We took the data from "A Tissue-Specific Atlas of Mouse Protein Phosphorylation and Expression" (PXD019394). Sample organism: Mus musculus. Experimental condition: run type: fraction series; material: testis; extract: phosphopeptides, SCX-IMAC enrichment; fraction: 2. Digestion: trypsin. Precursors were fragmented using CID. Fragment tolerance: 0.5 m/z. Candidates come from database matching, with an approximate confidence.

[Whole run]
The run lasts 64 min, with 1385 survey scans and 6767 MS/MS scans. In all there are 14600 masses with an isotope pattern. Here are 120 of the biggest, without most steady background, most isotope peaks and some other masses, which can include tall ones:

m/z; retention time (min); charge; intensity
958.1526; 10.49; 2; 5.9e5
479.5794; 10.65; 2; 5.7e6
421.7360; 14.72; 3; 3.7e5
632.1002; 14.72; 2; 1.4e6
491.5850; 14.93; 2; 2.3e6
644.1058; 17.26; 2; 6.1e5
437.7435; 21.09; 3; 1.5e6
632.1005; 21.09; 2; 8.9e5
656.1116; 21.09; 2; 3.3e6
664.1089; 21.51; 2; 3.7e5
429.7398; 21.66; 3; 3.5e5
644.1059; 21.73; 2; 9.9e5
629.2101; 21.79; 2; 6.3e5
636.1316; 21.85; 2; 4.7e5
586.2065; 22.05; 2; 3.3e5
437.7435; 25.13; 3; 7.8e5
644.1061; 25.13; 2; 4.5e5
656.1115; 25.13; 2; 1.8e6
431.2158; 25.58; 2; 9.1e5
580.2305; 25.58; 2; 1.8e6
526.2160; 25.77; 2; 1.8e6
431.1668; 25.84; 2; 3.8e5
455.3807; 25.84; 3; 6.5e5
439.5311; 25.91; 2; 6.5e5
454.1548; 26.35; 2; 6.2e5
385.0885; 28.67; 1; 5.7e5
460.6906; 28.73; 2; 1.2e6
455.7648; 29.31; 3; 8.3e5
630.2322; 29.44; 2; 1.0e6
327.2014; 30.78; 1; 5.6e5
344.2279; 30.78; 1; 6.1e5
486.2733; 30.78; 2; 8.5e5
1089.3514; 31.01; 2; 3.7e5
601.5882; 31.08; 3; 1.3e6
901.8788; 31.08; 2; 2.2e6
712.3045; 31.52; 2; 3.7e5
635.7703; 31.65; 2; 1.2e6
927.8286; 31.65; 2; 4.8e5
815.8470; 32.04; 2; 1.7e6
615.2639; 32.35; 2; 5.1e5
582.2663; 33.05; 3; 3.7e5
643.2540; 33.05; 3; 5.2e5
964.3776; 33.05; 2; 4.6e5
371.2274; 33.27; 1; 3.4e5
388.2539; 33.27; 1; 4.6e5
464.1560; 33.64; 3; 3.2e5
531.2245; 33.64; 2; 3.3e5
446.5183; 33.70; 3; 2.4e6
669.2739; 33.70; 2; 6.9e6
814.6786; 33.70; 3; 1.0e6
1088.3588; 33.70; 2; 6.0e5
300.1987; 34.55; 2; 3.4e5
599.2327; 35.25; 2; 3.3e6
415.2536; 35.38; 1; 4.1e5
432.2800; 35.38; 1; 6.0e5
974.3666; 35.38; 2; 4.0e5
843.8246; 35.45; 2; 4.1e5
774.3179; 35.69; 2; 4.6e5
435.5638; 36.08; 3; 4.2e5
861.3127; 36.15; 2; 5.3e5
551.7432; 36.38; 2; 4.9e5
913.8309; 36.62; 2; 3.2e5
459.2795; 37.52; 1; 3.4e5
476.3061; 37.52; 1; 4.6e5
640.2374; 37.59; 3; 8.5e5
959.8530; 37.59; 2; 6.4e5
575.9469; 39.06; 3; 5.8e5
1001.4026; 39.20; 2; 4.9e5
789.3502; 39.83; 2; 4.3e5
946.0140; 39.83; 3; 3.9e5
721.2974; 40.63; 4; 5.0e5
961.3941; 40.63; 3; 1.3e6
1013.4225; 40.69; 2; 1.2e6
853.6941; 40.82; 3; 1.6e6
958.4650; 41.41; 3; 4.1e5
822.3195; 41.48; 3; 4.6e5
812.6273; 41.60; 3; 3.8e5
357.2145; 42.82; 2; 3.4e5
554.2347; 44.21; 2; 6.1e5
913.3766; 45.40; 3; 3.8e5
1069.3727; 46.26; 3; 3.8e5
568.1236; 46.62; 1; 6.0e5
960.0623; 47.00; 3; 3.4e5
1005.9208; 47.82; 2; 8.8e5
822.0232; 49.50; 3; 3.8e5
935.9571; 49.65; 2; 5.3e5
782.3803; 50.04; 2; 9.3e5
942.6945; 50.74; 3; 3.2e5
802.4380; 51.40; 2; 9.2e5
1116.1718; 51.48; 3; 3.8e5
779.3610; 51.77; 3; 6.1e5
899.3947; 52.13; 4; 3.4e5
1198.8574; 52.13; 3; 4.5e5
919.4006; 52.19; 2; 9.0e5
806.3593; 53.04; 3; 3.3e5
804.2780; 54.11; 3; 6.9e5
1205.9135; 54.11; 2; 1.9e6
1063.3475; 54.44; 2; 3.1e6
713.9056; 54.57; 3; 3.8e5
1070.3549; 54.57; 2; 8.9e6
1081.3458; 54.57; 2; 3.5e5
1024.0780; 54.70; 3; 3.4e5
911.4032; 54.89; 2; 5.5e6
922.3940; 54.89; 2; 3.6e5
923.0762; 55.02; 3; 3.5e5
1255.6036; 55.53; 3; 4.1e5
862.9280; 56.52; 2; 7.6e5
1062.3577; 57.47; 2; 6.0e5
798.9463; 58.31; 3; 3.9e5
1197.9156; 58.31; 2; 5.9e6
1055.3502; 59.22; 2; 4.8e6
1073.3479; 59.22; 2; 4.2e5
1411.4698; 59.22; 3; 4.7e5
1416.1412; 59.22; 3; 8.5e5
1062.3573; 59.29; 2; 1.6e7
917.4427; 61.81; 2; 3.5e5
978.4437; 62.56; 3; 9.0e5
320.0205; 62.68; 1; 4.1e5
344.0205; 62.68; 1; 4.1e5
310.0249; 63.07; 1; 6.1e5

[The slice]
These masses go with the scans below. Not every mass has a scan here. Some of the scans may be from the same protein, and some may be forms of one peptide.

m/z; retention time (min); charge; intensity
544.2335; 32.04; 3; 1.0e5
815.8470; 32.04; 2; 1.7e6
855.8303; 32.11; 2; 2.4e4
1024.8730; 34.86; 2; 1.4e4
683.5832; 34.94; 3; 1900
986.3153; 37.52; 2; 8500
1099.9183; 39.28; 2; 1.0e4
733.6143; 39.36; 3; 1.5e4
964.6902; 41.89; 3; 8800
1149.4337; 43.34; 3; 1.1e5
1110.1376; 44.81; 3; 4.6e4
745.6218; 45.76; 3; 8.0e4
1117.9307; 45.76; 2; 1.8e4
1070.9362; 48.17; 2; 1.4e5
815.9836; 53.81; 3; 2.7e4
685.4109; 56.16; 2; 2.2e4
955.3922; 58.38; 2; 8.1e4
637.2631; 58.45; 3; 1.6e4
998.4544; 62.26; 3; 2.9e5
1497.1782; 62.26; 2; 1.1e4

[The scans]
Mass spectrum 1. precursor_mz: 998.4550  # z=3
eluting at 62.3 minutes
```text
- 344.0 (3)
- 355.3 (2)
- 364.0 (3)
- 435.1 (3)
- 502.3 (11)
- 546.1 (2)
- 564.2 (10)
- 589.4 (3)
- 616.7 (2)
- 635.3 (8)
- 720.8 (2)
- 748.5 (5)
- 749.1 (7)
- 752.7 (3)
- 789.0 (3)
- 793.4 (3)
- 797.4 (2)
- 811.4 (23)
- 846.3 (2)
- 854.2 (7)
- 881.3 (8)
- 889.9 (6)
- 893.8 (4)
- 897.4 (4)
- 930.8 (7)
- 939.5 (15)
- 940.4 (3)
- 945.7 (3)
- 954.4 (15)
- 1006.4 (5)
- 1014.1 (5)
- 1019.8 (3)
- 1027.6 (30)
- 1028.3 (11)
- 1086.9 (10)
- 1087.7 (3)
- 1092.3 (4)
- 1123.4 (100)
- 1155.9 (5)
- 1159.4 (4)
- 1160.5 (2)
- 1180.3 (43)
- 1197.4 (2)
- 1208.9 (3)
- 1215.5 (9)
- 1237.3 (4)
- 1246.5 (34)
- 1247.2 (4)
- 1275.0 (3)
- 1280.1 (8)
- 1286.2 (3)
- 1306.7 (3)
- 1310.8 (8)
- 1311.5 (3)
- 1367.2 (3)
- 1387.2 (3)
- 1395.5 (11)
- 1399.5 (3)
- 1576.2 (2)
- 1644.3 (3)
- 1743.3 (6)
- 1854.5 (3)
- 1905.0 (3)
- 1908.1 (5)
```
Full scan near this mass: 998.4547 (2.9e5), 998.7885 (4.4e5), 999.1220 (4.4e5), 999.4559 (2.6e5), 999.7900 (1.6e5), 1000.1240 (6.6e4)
Assignment: (+43.01)-C(+57.02)C(+57.02)AEANPPAC(+57.02)YGTVLAEFQPLVEEPK (probable)
From: Albumin (Alb, P07724)
Ions assigned: 1123.4 [y20 2+], 1180.3 [y21 2+], 1246.5 [b22 2+], 1027.6 [b18 2+], 811.4 [y7], 954.4 [b17 2+], 939.5 [y8], 502.3 [y4], 1395.5 [y25 2+], 564.2 [b4], 1215.5 [y10 or y22 2+], 635.3 [b5], 1280.1 [y23 2+], 749.1 [b6], 854.2 [b15 2+], 889.9 [b16 2+], 748.5 [b13 2+], 364.0 [b2], 1306.7 [y24-H2O 2+], 435.1 [b3], 940.4 [y8 M+1], 793.4 [y7-H2O], 546.1 [b4-H2O], 355.3 [y3-H2O], 846.3 [b7]

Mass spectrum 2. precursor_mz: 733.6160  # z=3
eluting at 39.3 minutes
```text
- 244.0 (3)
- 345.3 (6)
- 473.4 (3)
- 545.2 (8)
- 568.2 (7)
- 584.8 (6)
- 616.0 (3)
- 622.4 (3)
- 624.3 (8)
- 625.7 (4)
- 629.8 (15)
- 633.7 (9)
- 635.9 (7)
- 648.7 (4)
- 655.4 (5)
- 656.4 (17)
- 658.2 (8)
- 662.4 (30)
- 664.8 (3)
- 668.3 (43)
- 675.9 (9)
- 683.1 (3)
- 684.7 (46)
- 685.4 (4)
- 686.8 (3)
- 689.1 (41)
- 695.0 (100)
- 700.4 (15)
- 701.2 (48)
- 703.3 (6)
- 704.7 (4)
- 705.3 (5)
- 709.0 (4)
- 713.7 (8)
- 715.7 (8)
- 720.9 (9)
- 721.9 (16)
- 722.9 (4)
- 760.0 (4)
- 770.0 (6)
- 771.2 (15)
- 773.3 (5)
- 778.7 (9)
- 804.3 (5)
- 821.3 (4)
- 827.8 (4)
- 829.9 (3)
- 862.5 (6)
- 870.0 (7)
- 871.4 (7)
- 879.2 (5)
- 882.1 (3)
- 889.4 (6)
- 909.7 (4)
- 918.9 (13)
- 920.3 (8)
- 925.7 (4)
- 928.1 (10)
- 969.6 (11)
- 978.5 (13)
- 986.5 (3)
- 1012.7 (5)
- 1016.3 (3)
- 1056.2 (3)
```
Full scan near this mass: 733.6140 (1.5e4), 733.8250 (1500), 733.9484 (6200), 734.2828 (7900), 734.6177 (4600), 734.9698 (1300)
Assignment: no reliable match

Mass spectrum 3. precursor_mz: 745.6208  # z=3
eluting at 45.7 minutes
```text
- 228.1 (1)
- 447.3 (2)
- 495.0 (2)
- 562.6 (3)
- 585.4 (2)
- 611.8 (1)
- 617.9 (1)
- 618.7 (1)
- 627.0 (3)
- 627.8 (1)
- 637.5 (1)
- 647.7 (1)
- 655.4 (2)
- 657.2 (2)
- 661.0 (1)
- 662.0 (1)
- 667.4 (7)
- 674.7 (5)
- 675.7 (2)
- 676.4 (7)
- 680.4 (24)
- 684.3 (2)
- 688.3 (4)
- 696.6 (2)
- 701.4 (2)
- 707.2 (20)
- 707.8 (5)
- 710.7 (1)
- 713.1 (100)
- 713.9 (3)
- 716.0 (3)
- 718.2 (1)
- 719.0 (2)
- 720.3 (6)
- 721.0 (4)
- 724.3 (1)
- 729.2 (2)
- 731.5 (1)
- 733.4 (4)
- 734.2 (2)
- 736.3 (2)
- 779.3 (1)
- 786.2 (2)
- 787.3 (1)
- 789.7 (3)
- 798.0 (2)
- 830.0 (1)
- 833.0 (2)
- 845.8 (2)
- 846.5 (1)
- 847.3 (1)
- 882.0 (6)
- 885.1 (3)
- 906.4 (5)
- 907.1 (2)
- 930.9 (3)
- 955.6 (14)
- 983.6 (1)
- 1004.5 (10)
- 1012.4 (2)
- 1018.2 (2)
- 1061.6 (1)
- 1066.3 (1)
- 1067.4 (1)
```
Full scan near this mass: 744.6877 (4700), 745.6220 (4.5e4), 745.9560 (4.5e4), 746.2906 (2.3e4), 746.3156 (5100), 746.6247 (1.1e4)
Assignment: INFS(+79.97)DLDQRS(+79.97)IGS(+79.97)DSQGR (probable); INFS(+79.97)DLDQRS(+79.97)IGSDS(+79.97)QGR (outside chance)
From: Pericentriolar material 1 protein (Pcm1, Q9R0L6)
Ions assigned for the leading candidate: 713.1 [prec-H3PO4 3+], 955.6 [y16-H3PO4 2+], 1004.5 [y16 2+], 676.4 [b11-H3PO4 2+], 882.0 [y15-H3PO4 2+], 733.4 [y12 2+], 688.3 [y7-H3PO4], 627.0 [y11-H3PO4 2+], 789.7 [y13 2+], 930.9 [y15 2+], 786.2 [y7], 684.3 [y12-H3PO4 2+]

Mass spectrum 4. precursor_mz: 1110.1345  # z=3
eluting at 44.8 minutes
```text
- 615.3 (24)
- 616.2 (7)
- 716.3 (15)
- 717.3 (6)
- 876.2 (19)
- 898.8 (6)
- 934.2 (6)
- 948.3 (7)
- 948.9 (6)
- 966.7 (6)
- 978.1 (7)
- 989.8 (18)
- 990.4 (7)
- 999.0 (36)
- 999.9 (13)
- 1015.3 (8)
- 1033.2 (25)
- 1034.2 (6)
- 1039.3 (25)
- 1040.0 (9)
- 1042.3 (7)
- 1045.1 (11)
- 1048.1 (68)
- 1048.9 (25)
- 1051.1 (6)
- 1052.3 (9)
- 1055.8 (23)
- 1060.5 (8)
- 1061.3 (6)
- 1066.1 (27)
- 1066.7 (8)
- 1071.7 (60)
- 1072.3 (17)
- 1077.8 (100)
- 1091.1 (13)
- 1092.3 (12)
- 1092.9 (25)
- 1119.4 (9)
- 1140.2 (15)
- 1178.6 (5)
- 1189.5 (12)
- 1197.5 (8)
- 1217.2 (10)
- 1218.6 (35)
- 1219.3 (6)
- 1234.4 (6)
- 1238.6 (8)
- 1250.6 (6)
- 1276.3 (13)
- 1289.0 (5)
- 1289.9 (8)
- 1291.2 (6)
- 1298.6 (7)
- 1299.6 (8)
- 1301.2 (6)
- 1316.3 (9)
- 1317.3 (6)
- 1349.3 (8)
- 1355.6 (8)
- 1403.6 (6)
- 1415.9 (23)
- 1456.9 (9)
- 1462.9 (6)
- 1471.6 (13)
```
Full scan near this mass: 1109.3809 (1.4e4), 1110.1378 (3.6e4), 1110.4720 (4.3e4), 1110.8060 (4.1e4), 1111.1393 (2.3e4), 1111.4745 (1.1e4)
Assignment: QGLAETSS(+79.97)PVAISLRS(+79.97)DGS(+79.97)ENLC(+57.02)TPQQSR (outside chance); QGLAETS(+79.97)SPVAISLRS(+79.97)DGS(+79.97)ENLC(+57.02)TPQQSR (outside chance); QGLAETSS(+79.97)PVAIS(+79.97)LRSDGS(+79.97)ENLC(+57.02)TPQQSR (outside chance); QGLAET(+79.97)SSPVAISLRS(+79.97)DGS(+79.97)ENLC(+57.02)TPQQSR (outside chance)
From: Pericentriolar material 1 protein (Pcm1, Q9R0L6), if the peptide is right
Ions assigned for the leading candidate: 1077.8 [prec-H3PO4 3+], 1048.1 [y17 2+], 999.0 [y17-H3PO4 2+], 615.3 [y5], 1055.8 [y18-H3PO4 2+], 1415.9 [y24 2+], 876.2 [y7], 1140.2 [y19 2+], 716.3 [y6], 1091.1 [y19-H3PO4 2+], 1189.5 [y20 2+], 1316.3 [y23-H3PO4 2+], 616.2 [y5 M+1], 717.3 [y6 M+1], 898.8 [y15-H3PO4 2+], 1234.4 [b12]

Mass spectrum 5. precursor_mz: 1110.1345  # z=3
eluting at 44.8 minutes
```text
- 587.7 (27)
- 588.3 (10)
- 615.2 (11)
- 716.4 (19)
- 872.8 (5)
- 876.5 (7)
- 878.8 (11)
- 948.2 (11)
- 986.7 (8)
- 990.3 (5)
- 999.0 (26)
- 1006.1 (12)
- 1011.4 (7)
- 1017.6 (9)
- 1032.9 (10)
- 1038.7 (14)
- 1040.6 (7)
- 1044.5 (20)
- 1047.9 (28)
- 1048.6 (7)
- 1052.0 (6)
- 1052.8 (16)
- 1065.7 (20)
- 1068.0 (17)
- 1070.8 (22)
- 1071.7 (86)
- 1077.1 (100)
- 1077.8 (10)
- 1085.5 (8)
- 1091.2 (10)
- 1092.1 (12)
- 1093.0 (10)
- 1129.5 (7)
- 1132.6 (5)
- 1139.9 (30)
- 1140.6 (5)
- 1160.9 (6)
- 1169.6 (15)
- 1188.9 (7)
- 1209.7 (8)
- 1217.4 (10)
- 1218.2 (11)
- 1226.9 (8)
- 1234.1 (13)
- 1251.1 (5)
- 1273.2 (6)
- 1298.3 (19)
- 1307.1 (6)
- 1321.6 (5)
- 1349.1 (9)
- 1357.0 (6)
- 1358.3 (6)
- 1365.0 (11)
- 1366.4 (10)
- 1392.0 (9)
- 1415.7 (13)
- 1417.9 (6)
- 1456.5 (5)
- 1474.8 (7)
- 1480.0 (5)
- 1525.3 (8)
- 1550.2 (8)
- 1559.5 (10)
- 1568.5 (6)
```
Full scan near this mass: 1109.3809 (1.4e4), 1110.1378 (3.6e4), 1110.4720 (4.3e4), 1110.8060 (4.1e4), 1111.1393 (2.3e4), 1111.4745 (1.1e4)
Assignment: QGLAETSS(+79.97)PVAIS(+79.97)LRSDGS(+79.97)ENLC(+57.02)TPQQSR (uncertain); QGLAETSS(+79.97)PVAIS(+79.97)LRS(+79.97)DGSENLC(+57.02)TPQQSR (outside chance); QGLAETSS(+79.97)PVAISLRS(+79.97)DGS(+79.97)ENLC(+57.02)TPQQSR (outside chance)
From: Pericentriolar material 1 protein (Pcm1, Q9R0L6), if the peptide is right
Ions assigned for the leading candidate: 1077.1 [prec-H3PO4 3+], 1139.9 [y19 2+], 1047.9 [y17 2+], 999.0 [y17-H3PO4 2+], 716.4 [y6], 1415.7 [y24 2+], 615.2 [y5], 1365.0 [y23 2+], 1366.4 [y24-H3PO4 2+], 1217.4 [b12-NH3], 1091.2 [y19-H3PO4 2+], 1085.5 [y9-H2O], 1226.9 [b22 2+], 876.5 [y7], 1307.1 [b23 2+], 1357.0 [b25-H3PO4 2+], 1321.6 [y22 2+], 1480.0 [y25 2+], 1456.5 [y12]

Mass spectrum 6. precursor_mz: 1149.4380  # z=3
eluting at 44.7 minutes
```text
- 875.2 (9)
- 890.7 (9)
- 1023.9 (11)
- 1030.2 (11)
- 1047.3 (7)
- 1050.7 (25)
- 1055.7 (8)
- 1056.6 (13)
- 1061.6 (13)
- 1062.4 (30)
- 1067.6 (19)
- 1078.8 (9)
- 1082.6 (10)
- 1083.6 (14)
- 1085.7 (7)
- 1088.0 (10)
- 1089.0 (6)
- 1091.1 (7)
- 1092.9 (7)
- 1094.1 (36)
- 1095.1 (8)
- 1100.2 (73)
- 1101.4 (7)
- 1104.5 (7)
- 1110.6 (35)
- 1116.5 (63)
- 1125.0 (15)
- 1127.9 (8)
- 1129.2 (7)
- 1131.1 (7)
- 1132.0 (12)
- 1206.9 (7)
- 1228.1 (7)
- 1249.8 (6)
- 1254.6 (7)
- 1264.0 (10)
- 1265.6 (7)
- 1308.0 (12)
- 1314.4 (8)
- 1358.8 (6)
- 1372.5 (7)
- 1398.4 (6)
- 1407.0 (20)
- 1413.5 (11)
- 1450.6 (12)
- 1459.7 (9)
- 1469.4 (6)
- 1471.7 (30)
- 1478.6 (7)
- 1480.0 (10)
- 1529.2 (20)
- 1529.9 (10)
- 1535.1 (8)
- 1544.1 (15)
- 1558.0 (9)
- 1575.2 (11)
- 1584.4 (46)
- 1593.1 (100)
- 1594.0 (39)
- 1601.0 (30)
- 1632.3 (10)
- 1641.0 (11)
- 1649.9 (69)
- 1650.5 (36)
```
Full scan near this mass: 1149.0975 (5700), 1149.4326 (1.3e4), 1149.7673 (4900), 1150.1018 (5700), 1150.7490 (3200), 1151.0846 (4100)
Assignment: DDGDEEGLLTHSEEELEHS(+79.97)QDT(+79.97)DAEDGALQ as its M+2 isotope (outside chance); DDGDEEGLLTHS(+79.97)EEELEHSQDT(+79.97)DAEDGALQ as its M+2 isotope (outside chance); DDGDEEGLLTHS(+79.97)EEELEHS(+79.97)QDTDAEDGALQ as its M+2 isotope (outside chance); DDGDEEGLLT(+79.97)HSEEELEHSQDT(+79.97)DAEDGALQ as its M+2 isotope (outside chance)
From: RNA-binding protein Raly (Raly, Q64012), if the peptide is right
Ions assigned for the leading candidate: 1593.1 [b28 2+], 1100.2 [b29 3+], 1649.9 [b29 2+], 1116.5 [prec-H3PO4 3+], 1110.6 [y29 3+], 1471.7 [b25 2+], 1062.4 [b28 3+], 1601.0 [b29-H3PO4 2+], 1407.0 [b24 2+], 1529.2 [b26 2+], 1544.1 [b28-H3PO4 2+], 1308.0 [y22 2+], 1132.0 [y19 2+], 1023.9 [y17 2+], 1480.0 [b26-H3PO4 2+], 1558.0 [b27 2+], 1314.4 [b22 2+], 1092.9 [b19-H2O 2+]

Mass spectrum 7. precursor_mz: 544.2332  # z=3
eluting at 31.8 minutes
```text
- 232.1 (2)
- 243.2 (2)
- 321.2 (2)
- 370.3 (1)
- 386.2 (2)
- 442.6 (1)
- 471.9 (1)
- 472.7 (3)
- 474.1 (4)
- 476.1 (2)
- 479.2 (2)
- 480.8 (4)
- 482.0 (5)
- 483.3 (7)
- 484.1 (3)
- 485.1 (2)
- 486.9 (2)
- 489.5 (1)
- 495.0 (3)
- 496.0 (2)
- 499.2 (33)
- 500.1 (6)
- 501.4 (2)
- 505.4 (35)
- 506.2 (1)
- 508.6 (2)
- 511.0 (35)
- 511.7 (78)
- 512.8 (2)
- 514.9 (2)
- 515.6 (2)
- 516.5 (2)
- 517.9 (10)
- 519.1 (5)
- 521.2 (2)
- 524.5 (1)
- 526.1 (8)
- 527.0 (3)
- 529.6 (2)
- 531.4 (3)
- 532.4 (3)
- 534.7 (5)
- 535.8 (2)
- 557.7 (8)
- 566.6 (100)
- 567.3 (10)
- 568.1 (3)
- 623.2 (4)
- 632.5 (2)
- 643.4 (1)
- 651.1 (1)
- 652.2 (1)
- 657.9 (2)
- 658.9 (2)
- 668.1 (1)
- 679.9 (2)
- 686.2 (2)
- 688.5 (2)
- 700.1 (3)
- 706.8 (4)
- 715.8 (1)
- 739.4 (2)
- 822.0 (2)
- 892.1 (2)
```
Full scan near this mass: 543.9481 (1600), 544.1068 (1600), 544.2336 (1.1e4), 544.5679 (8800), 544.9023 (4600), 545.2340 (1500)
Assignment: VTNAIS(+79.97)PESS(+79.97)PGVGR (probable)
From: Pericentriolar material 1 protein (Pcm1, Q9R0L6)
Ions assigned: 566.6 [y10 2+], 511.7 [prec-H3PO4 3+], 499.2 [b5], 517.9 [y10-H3PO4 2+], 557.7 [y10-H2O 2+], 483.3 [y9 2+], 500.1 [b5 M+1], 623.2 [y11 2+], 321.2 [y7-H3PO4 2+]

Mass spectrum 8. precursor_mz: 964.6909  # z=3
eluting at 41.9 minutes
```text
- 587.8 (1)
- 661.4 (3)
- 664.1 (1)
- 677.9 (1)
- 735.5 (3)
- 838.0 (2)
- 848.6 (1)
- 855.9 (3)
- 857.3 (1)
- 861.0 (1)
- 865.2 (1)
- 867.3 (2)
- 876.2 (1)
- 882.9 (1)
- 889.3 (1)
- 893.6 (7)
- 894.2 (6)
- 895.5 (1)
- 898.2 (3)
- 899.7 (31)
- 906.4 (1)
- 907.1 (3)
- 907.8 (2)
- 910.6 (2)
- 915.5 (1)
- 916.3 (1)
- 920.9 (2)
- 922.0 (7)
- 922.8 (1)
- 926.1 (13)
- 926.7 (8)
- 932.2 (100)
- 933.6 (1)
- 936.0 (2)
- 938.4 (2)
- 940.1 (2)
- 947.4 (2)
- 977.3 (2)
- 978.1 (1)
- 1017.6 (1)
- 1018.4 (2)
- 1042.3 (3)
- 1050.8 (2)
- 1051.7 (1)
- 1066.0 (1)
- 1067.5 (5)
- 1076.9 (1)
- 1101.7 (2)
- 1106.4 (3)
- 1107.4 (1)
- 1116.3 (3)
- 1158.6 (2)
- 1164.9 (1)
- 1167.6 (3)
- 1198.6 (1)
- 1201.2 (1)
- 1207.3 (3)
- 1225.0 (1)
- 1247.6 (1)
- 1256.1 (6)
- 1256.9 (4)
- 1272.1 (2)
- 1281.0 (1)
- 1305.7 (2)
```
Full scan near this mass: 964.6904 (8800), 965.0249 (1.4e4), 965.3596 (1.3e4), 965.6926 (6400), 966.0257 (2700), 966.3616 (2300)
Assignment: S(+79.97)DVS(+79.97)DQEEDEES(+79.97)ERC(+57.02)PVSINLSK (probable)
From: Pericentriolar material 1 protein (Pcm1, Q9R0L6)
Ions assigned: 932.2 [prec-H3PO4 3+], 922.0 [y15 2+], 1256.1 [y20 2+], 1167.6 [b19-H3PO4 2+], 661.4 [y6], 1116.3 [b17 2+], 735.5 [y12 2+], 938.4 [b14 2+]

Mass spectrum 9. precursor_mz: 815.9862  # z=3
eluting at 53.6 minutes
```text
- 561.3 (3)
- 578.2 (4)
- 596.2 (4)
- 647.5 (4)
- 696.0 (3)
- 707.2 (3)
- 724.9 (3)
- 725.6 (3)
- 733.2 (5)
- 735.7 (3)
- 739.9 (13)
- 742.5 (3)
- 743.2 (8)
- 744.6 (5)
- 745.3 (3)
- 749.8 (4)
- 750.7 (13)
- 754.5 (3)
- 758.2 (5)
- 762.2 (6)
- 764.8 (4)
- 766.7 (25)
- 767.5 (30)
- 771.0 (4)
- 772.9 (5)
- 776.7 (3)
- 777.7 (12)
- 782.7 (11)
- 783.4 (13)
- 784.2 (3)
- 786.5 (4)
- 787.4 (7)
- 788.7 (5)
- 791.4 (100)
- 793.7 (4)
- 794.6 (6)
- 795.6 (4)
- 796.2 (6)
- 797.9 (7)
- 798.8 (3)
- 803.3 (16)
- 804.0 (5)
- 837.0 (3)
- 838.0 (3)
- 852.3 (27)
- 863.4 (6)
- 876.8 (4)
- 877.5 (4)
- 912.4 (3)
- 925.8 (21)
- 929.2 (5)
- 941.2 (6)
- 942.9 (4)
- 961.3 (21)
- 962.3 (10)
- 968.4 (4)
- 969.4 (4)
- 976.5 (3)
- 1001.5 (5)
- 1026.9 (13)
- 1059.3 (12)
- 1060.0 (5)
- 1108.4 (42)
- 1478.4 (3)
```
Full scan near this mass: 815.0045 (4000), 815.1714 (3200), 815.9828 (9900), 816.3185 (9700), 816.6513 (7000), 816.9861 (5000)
Assignment: TEYMAFPKPFES(+79.97)S(+79.97)SS(+79.97)LGAEK (outside chance); TEYMAFPKPFES(+79.97)SS(+79.97)S(+79.97)LGAEK (outside chance); TEYMAFPKPFESS(+79.97)S(+79.97)S(+79.97)LGAEK (outside chance); TEYMAFPKPFES(+79.97)S(+79.97)S(+79.97)SLGAEK (outside chance)
From: Pericentriolar material 1 protein (Pcm1, Q9R0L6)
Ions assigned for the leading candidate: 1108.4 [y18 2+], 852.3 [y14 2+], 961.3 [y16 2+], 925.8 [y15 2+], 803.3 [y14-H3PO4 2+], 739.9 [y12 2+], 1026.9 [y17 2+], 783.4 [prec-H3PO4 3+], 1059.3 [y18-H3PO4 2+], 782.7 [y19 3+], 743.2 [b6], 1001.5 [b17-H3PO4 2+], 968.4 [b8], 596.2 [b5], 578.2 [b5-H2O], 1478.4 [y12], 912.4 [y16-H3PO4 2+]

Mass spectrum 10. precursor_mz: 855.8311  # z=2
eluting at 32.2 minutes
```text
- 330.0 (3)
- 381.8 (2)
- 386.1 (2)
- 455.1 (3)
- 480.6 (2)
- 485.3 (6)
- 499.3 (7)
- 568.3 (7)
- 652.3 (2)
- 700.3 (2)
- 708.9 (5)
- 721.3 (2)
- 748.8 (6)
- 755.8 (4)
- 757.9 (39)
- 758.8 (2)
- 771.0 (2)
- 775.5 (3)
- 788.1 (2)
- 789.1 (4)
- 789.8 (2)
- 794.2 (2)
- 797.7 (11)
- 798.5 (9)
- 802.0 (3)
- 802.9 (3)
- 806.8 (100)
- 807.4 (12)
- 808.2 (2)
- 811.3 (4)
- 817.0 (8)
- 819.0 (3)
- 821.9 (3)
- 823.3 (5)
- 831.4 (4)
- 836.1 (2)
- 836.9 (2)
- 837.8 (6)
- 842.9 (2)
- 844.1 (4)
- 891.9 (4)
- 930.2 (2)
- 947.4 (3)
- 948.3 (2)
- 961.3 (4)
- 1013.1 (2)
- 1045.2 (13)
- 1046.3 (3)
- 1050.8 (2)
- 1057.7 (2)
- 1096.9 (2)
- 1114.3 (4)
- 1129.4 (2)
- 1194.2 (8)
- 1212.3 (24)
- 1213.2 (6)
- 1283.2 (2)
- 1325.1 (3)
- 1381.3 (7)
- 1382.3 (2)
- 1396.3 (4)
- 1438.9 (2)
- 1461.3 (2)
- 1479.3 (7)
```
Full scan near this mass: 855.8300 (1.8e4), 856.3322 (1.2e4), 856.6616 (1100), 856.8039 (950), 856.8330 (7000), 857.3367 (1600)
Assignment: VTNAIS(+79.97)PES(+79.97)S(+79.97)PGVGR (secure)
From: Pericentriolar material 1 protein (Pcm1, Q9R0L6)
Ions assigned: 806.8 [prec-H3PO4 2+], 1212.3 [y10], 1045.2 [y9], 797.7 [y14-H2O 2+ or y14-NH3 2+], 1194.2 [y10-H2O], 1479.3 [b13], 1381.3 [b13-H3PO4], 568.3 [b6-H3PO4], 499.3 [b5], 485.3 [y5], 1213.2 [y10 M+1], 1114.3 [y10-H3PO4], 755.8 [y13 2+], 961.3 [b9-H3PO4], 1396.3 [y12], 947.4 [y9-H3PO4], 1046.3 [y9 M+1], 794.2 [b8-H3PO4], 386.1 [b4], 652.3 [y6], 721.3 [y7-H3PO4], 1382.3 [b13-H3PO4 M+1]

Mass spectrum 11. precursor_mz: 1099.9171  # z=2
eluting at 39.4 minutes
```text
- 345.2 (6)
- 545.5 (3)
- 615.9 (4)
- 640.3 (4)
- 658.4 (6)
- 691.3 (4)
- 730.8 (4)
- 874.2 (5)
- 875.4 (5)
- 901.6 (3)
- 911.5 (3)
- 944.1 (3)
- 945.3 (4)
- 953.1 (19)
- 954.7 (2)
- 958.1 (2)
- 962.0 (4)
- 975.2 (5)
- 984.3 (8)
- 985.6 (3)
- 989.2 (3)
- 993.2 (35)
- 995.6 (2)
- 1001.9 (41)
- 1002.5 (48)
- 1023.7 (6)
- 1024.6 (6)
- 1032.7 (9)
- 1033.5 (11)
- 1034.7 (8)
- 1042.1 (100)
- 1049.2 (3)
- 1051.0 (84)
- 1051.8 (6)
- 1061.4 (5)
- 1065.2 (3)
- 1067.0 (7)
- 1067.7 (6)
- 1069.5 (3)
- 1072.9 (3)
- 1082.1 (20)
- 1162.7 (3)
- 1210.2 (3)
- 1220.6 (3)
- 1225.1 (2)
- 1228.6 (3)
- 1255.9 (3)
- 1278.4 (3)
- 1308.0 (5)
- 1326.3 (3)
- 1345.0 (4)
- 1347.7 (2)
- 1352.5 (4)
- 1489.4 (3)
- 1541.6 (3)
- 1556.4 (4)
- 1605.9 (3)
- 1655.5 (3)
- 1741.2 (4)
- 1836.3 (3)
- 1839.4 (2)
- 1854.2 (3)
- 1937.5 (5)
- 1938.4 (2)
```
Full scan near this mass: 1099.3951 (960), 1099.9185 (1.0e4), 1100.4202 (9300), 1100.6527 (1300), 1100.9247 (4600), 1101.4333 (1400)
Assignment: SYSRQS(+79.97)S(+79.97)SS(+79.97)DTDLSLTPK (outside chance); SYSRQS(+79.97)SS(+79.97)S(+79.97)DTDLSLTPK (outside chance); SYS(+79.97)RQSSS(+79.97)S(+79.97)DTDLSLTPK (outside chance); SYS(+79.97)RQSS(+79.97)SS(+79.97)DTDLSLTPK (outside chance)
From: C2 domain-containing protein 5 (C2cd5, Q7TPS5), if the peptide is right
Ions assigned for the leading candidate: 1051.0 [prec-H3PO4 2+], 658.4 [y6], 345.2 [y3], 1937.5 [b16-H2O], 640.3 [y6-H2O], 945.3 [b8-H3PO4], 691.3 [b6-H3PO4], 1556.4 [b13-H3PO4], 545.5 [y5], 1541.6 [b12], 1210.2 [b9], 1938.4 [b16-H2O M+1]

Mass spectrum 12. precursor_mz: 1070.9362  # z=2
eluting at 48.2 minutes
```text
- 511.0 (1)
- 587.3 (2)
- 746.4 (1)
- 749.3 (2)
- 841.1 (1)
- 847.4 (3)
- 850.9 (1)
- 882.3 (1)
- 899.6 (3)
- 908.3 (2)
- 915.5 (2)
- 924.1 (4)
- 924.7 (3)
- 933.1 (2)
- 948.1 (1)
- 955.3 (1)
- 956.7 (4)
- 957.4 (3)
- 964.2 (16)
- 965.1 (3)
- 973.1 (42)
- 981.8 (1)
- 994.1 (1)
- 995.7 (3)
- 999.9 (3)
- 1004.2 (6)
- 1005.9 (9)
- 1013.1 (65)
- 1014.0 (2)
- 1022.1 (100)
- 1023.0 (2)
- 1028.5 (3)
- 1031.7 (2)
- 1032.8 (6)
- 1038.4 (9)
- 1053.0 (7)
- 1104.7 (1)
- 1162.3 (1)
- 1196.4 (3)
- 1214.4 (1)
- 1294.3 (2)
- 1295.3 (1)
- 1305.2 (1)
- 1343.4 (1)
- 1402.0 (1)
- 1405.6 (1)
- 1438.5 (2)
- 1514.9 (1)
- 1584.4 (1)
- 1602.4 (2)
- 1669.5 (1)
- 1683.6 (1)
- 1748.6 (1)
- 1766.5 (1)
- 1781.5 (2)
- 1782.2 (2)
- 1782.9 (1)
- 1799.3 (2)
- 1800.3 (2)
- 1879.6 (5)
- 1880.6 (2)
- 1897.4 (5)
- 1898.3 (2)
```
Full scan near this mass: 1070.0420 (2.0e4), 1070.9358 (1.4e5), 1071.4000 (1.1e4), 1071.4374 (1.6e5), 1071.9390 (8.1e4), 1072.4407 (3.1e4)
Assignment: LDNVS(+79.97)HTPS(+79.97)S(+79.97)YIETLPK (uncertain); LDNVS(+79.97)HTPSS(+79.97)Y(+79.97)IETLPK (outside chance); LDNVSHT(+79.97)PS(+79.97)S(+79.97)YIETLPK (outside chance); LDNVSHT(+79.97)PSS(+79.97)Y(+79.97)IETLPK (outside chance)
From: Nucleosome assembly protein 1-like 4 (Nap1l4, Q78ZA7)
Ions assigned for the leading candidate: 1022.1 [prec-H3PO4 2+], 1013.1 [b9-H3PO4], 1879.6 [b15-H2O], 1897.4 [b15], 956.7 [y15 2+], 899.6 [y14 2+], 847.4 [b7], 1196.4 [y10-H3PO4], 1294.3 [y10], 749.3 [b7-H3PO4], 587.3 [y5], 1898.3 [b15 M+1], 1014.0 [b9-H3PO4 M+1], 511.0 [b5-H3PO4], 1295.3 [y10 M+1], 1343.4 [b11-H3PO4]

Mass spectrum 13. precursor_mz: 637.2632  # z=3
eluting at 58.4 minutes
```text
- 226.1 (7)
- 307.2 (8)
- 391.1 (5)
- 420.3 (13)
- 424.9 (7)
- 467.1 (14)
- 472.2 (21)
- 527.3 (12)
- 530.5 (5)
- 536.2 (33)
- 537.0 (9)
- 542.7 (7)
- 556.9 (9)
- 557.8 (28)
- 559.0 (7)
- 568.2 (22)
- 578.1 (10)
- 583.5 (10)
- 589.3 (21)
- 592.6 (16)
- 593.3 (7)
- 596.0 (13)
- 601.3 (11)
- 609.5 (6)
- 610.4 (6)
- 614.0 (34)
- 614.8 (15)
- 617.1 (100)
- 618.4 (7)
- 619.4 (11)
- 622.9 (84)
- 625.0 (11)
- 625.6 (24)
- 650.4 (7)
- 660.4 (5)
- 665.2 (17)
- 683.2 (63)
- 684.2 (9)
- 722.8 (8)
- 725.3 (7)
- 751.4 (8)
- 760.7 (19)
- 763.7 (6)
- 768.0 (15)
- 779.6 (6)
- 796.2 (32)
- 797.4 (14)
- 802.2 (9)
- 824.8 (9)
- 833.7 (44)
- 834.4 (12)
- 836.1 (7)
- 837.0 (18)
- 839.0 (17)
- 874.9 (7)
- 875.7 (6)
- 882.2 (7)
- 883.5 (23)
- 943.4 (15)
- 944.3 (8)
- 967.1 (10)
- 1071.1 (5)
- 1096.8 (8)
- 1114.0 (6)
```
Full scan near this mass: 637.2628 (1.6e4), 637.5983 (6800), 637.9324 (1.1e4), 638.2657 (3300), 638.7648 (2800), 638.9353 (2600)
Assignment: (+43.01)-TVM(+15.99)DDFAQFLDTC(+57.02)C(+57.02)K (favoured)
From: Albumin (Alb, P07724), if the peptide is right
Ions assigned: 683.2 [y5], 833.7 [y13 2+], 614.0 [b10 2+], 536.2 [y8 2+], 796.2 [y6], 557.8 [b9 2+], 883.5 [y14 2+], 568.2 [y4], 472.2 [y7 2+], 760.7 [y12 2+], 665.2 [y5-H2O], 943.4 [y7], 797.4 [y6 M+1], 467.1 [y3], 420.3 [b7 2+], 527.3 [y8-H2O 2+], 967.1 [b8], 684.2 [y5 M+1], 802.2 [b13 2+], 722.8 [b12 2+], 307.2 [y2], 944.3 [y7 M+1], 882.2 [b14 2+], 226.1 [b2-H2O], 391.1 [b3]

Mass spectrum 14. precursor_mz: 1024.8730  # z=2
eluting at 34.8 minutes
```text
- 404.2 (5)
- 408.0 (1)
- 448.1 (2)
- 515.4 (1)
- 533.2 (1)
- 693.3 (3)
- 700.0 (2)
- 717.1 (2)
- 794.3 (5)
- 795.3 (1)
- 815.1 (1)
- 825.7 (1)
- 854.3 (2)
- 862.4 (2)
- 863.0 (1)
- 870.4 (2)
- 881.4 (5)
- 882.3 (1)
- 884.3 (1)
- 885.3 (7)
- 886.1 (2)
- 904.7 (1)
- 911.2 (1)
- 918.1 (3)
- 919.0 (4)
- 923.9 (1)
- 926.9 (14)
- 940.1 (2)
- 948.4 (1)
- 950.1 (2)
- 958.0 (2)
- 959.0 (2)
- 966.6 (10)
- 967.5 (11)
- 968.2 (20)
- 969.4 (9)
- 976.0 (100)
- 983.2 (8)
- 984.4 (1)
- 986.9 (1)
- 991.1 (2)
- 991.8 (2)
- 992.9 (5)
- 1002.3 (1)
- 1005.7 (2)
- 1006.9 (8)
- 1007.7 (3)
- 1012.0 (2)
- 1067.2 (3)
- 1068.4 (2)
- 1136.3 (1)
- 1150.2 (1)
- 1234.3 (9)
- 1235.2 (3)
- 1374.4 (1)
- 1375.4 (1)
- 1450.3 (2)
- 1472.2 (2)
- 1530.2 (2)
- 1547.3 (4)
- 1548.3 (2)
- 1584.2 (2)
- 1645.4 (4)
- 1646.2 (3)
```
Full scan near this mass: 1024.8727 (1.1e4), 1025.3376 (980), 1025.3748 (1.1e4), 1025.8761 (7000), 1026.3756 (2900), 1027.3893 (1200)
Assignment: NIGYES(+79.97)AS(+79.97)VSSTC(+57.02)EPC(+57.02)K (probable)
From: Pericentriolar material 1 protein (Pcm1, Q9R0L6)
Ions assigned: 976.0 [prec-H3PO4 2+], 968.2 [y8], 967.5 [y16 2+], 969.4 [y8 M+1], 1234.3 [y10], 983.2 [b9-H3PO4], 794.3 [y6], 404.2 [y3], 881.4 [y7], 919.0 [y16-H3PO4 2+], 1547.3 [b14-H3PO4], 1645.4 [b14], 1067.2 [y9], 1646.2 [b14 M+1], 693.3 [y5], 1235.2 [y10 M+1], 862.4 [y15-H3PO4 2+], 1548.3 [b14-H3PO4 M+1], 1068.4 [y9 M+1], 717.1 [b7-H3PO4], 882.3 [y7 M+1], 1374.4 [y12-H3PO4], 1136.3 [y10-H3PO4], 984.4 [b9-H3PO4 M+1], 795.3 [y6 M+1], 884.3 [b8-H3PO4], 1375.4 [y12-H3PO4 M+1]

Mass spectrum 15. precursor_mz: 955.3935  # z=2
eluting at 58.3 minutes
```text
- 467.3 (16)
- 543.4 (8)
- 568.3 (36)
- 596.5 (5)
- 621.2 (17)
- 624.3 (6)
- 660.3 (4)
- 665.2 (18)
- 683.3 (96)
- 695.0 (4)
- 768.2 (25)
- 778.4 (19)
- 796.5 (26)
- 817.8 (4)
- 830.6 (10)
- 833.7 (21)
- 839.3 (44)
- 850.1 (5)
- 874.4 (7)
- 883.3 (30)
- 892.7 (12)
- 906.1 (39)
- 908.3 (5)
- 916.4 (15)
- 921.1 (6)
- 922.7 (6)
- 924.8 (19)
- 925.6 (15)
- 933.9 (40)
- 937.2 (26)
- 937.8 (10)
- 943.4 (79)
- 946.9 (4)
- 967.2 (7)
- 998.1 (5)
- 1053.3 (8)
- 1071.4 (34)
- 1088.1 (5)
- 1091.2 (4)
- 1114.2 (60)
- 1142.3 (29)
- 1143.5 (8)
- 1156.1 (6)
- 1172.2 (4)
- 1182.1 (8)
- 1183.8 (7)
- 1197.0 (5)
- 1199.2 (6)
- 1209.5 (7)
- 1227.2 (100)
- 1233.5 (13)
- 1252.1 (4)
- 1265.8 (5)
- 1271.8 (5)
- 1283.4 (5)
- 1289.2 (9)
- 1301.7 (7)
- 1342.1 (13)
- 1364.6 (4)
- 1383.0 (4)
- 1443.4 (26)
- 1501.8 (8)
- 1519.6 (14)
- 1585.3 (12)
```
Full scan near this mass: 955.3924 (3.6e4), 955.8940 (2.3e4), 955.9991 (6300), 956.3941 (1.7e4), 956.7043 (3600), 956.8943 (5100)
Assignment: (+43.01)-TVM(+15.99)DDFAQFLDTC(+57.02)C(+57.02)K (probable)
From: Albumin (Alb, P07724)
Ions assigned: 1227.2 [b10], 683.3 [y5], 943.4 [y7], 1114.2 [b9], 839.3 [b7], 568.3 [y4], 1071.4 [y8], 883.3 [y14 2+], 1142.3 [y9], 796.5 [y6], 1443.4 [b12], 768.2 [b6], 833.7 [y13 2+], 665.2 [y5-H2O], 621.2 [b5], 467.3 [y3], 1519.6 [y12], 1289.2 [y10], 1143.5 [y9 M+1], 1053.3 [y8-H2O], 967.2 [b8], 1209.5 [b10-H2O]

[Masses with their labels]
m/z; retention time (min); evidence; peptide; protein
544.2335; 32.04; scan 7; VTNAIS(+79.97)PESS(+79.97)PGVGR; Pcm1
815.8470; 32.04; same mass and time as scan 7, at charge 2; VTNAIS(+79.97)PESS(+79.97)PGVGR; Pcm1
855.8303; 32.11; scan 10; VTNAIS(+79.97)PES(+79.97)S(+79.97)PGVGR; Pcm1
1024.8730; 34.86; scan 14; NIGYES(+79.97)AS(+79.97)VSSTC(+57.02)EPC(+57.02)K; Pcm1
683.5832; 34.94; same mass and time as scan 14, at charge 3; NIGYES(+79.97)AS(+79.97)VSSTC(+57.02)EPC(+57.02)K; Pcm1
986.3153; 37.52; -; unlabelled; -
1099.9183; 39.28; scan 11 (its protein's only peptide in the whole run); SYSRQS(+79.97)S(+79.97)SS(+79.97)DTDLSLTPK (only a guess); C2cd5, if the peptide is right (rests on one peptide)
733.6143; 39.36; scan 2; unlabelled; -
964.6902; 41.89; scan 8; S(+79.97)DVS(+79.97)DQEEDEES(+79.97)ERC(+57.02)PVSINLSK; Pcm1
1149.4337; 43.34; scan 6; DDGDEEGLLTHSEEELEHS(+79.97)QDT(+79.97)DAEDGALQ as its M+2 isotope (only a guess); Raly, if the peptide is right
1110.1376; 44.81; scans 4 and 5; QGLAETSS(+79.97)PVAIS(+79.97)LRSDGS(+79.97)ENLC(+57.02)TPQQSR (only a guess); Pcm1, if the peptide is right
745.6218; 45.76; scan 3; INFS(+79.97)DLDQRS(+79.97)IGS(+79.97)DSQGR (site uncertain); Pcm1
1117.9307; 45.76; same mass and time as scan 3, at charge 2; INFS(+79.97)DLDQRS(+79.97)IGS(+79.97)DSQGR (site uncertain); Pcm1
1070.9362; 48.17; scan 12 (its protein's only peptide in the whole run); LDNVS(+79.97)HTPS(+79.97)S(+79.97)YIETLPK (site uncertain); Nap1l4 (rests on one peptide)
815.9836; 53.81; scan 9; TEYMAFPKPFES(+79.97)S(+79.97)SS(+79.97)LGAEK (site uncertain); Pcm1
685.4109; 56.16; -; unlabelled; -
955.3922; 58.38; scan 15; (+43.01)-TVM(+15.99)DDFAQFLDTC(+57.02)C(+57.02)K; Alb
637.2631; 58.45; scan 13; (+43.01)-TVM(+15.99)DDFAQFLDTC(+57.02)C(+57.02)K (uncertain); Alb, if the peptide is right
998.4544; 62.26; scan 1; (+43.01)-C(+57.02)C(+57.02)AEANPPAC(+57.02)YGTVLAEFQPLVEEPK; Alb
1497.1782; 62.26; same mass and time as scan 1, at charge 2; (+43.01)-C(+57.02)C(+57.02)AEANPPAC(+57.02)YGTVLAEFQPLVEEPK; Alb

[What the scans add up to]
- Scans 1 and 15: 2 peptides of Albumin (Alb, P07724). These scans cover residues 384-409 and 570-584 of its 608 residues. Scan 13 may belong here too.
- Scans 3, 7, 8, 9, 10 and 14: 5 peptides of Pericentriolar material 1 protein (Pcm1, Q9R0L6). These scans cover residues 60-74, 107-124, 1171-1190, 1310-1326 and 1766-1788 of its 2025 residues. Scans 4 and 5 may belong here too.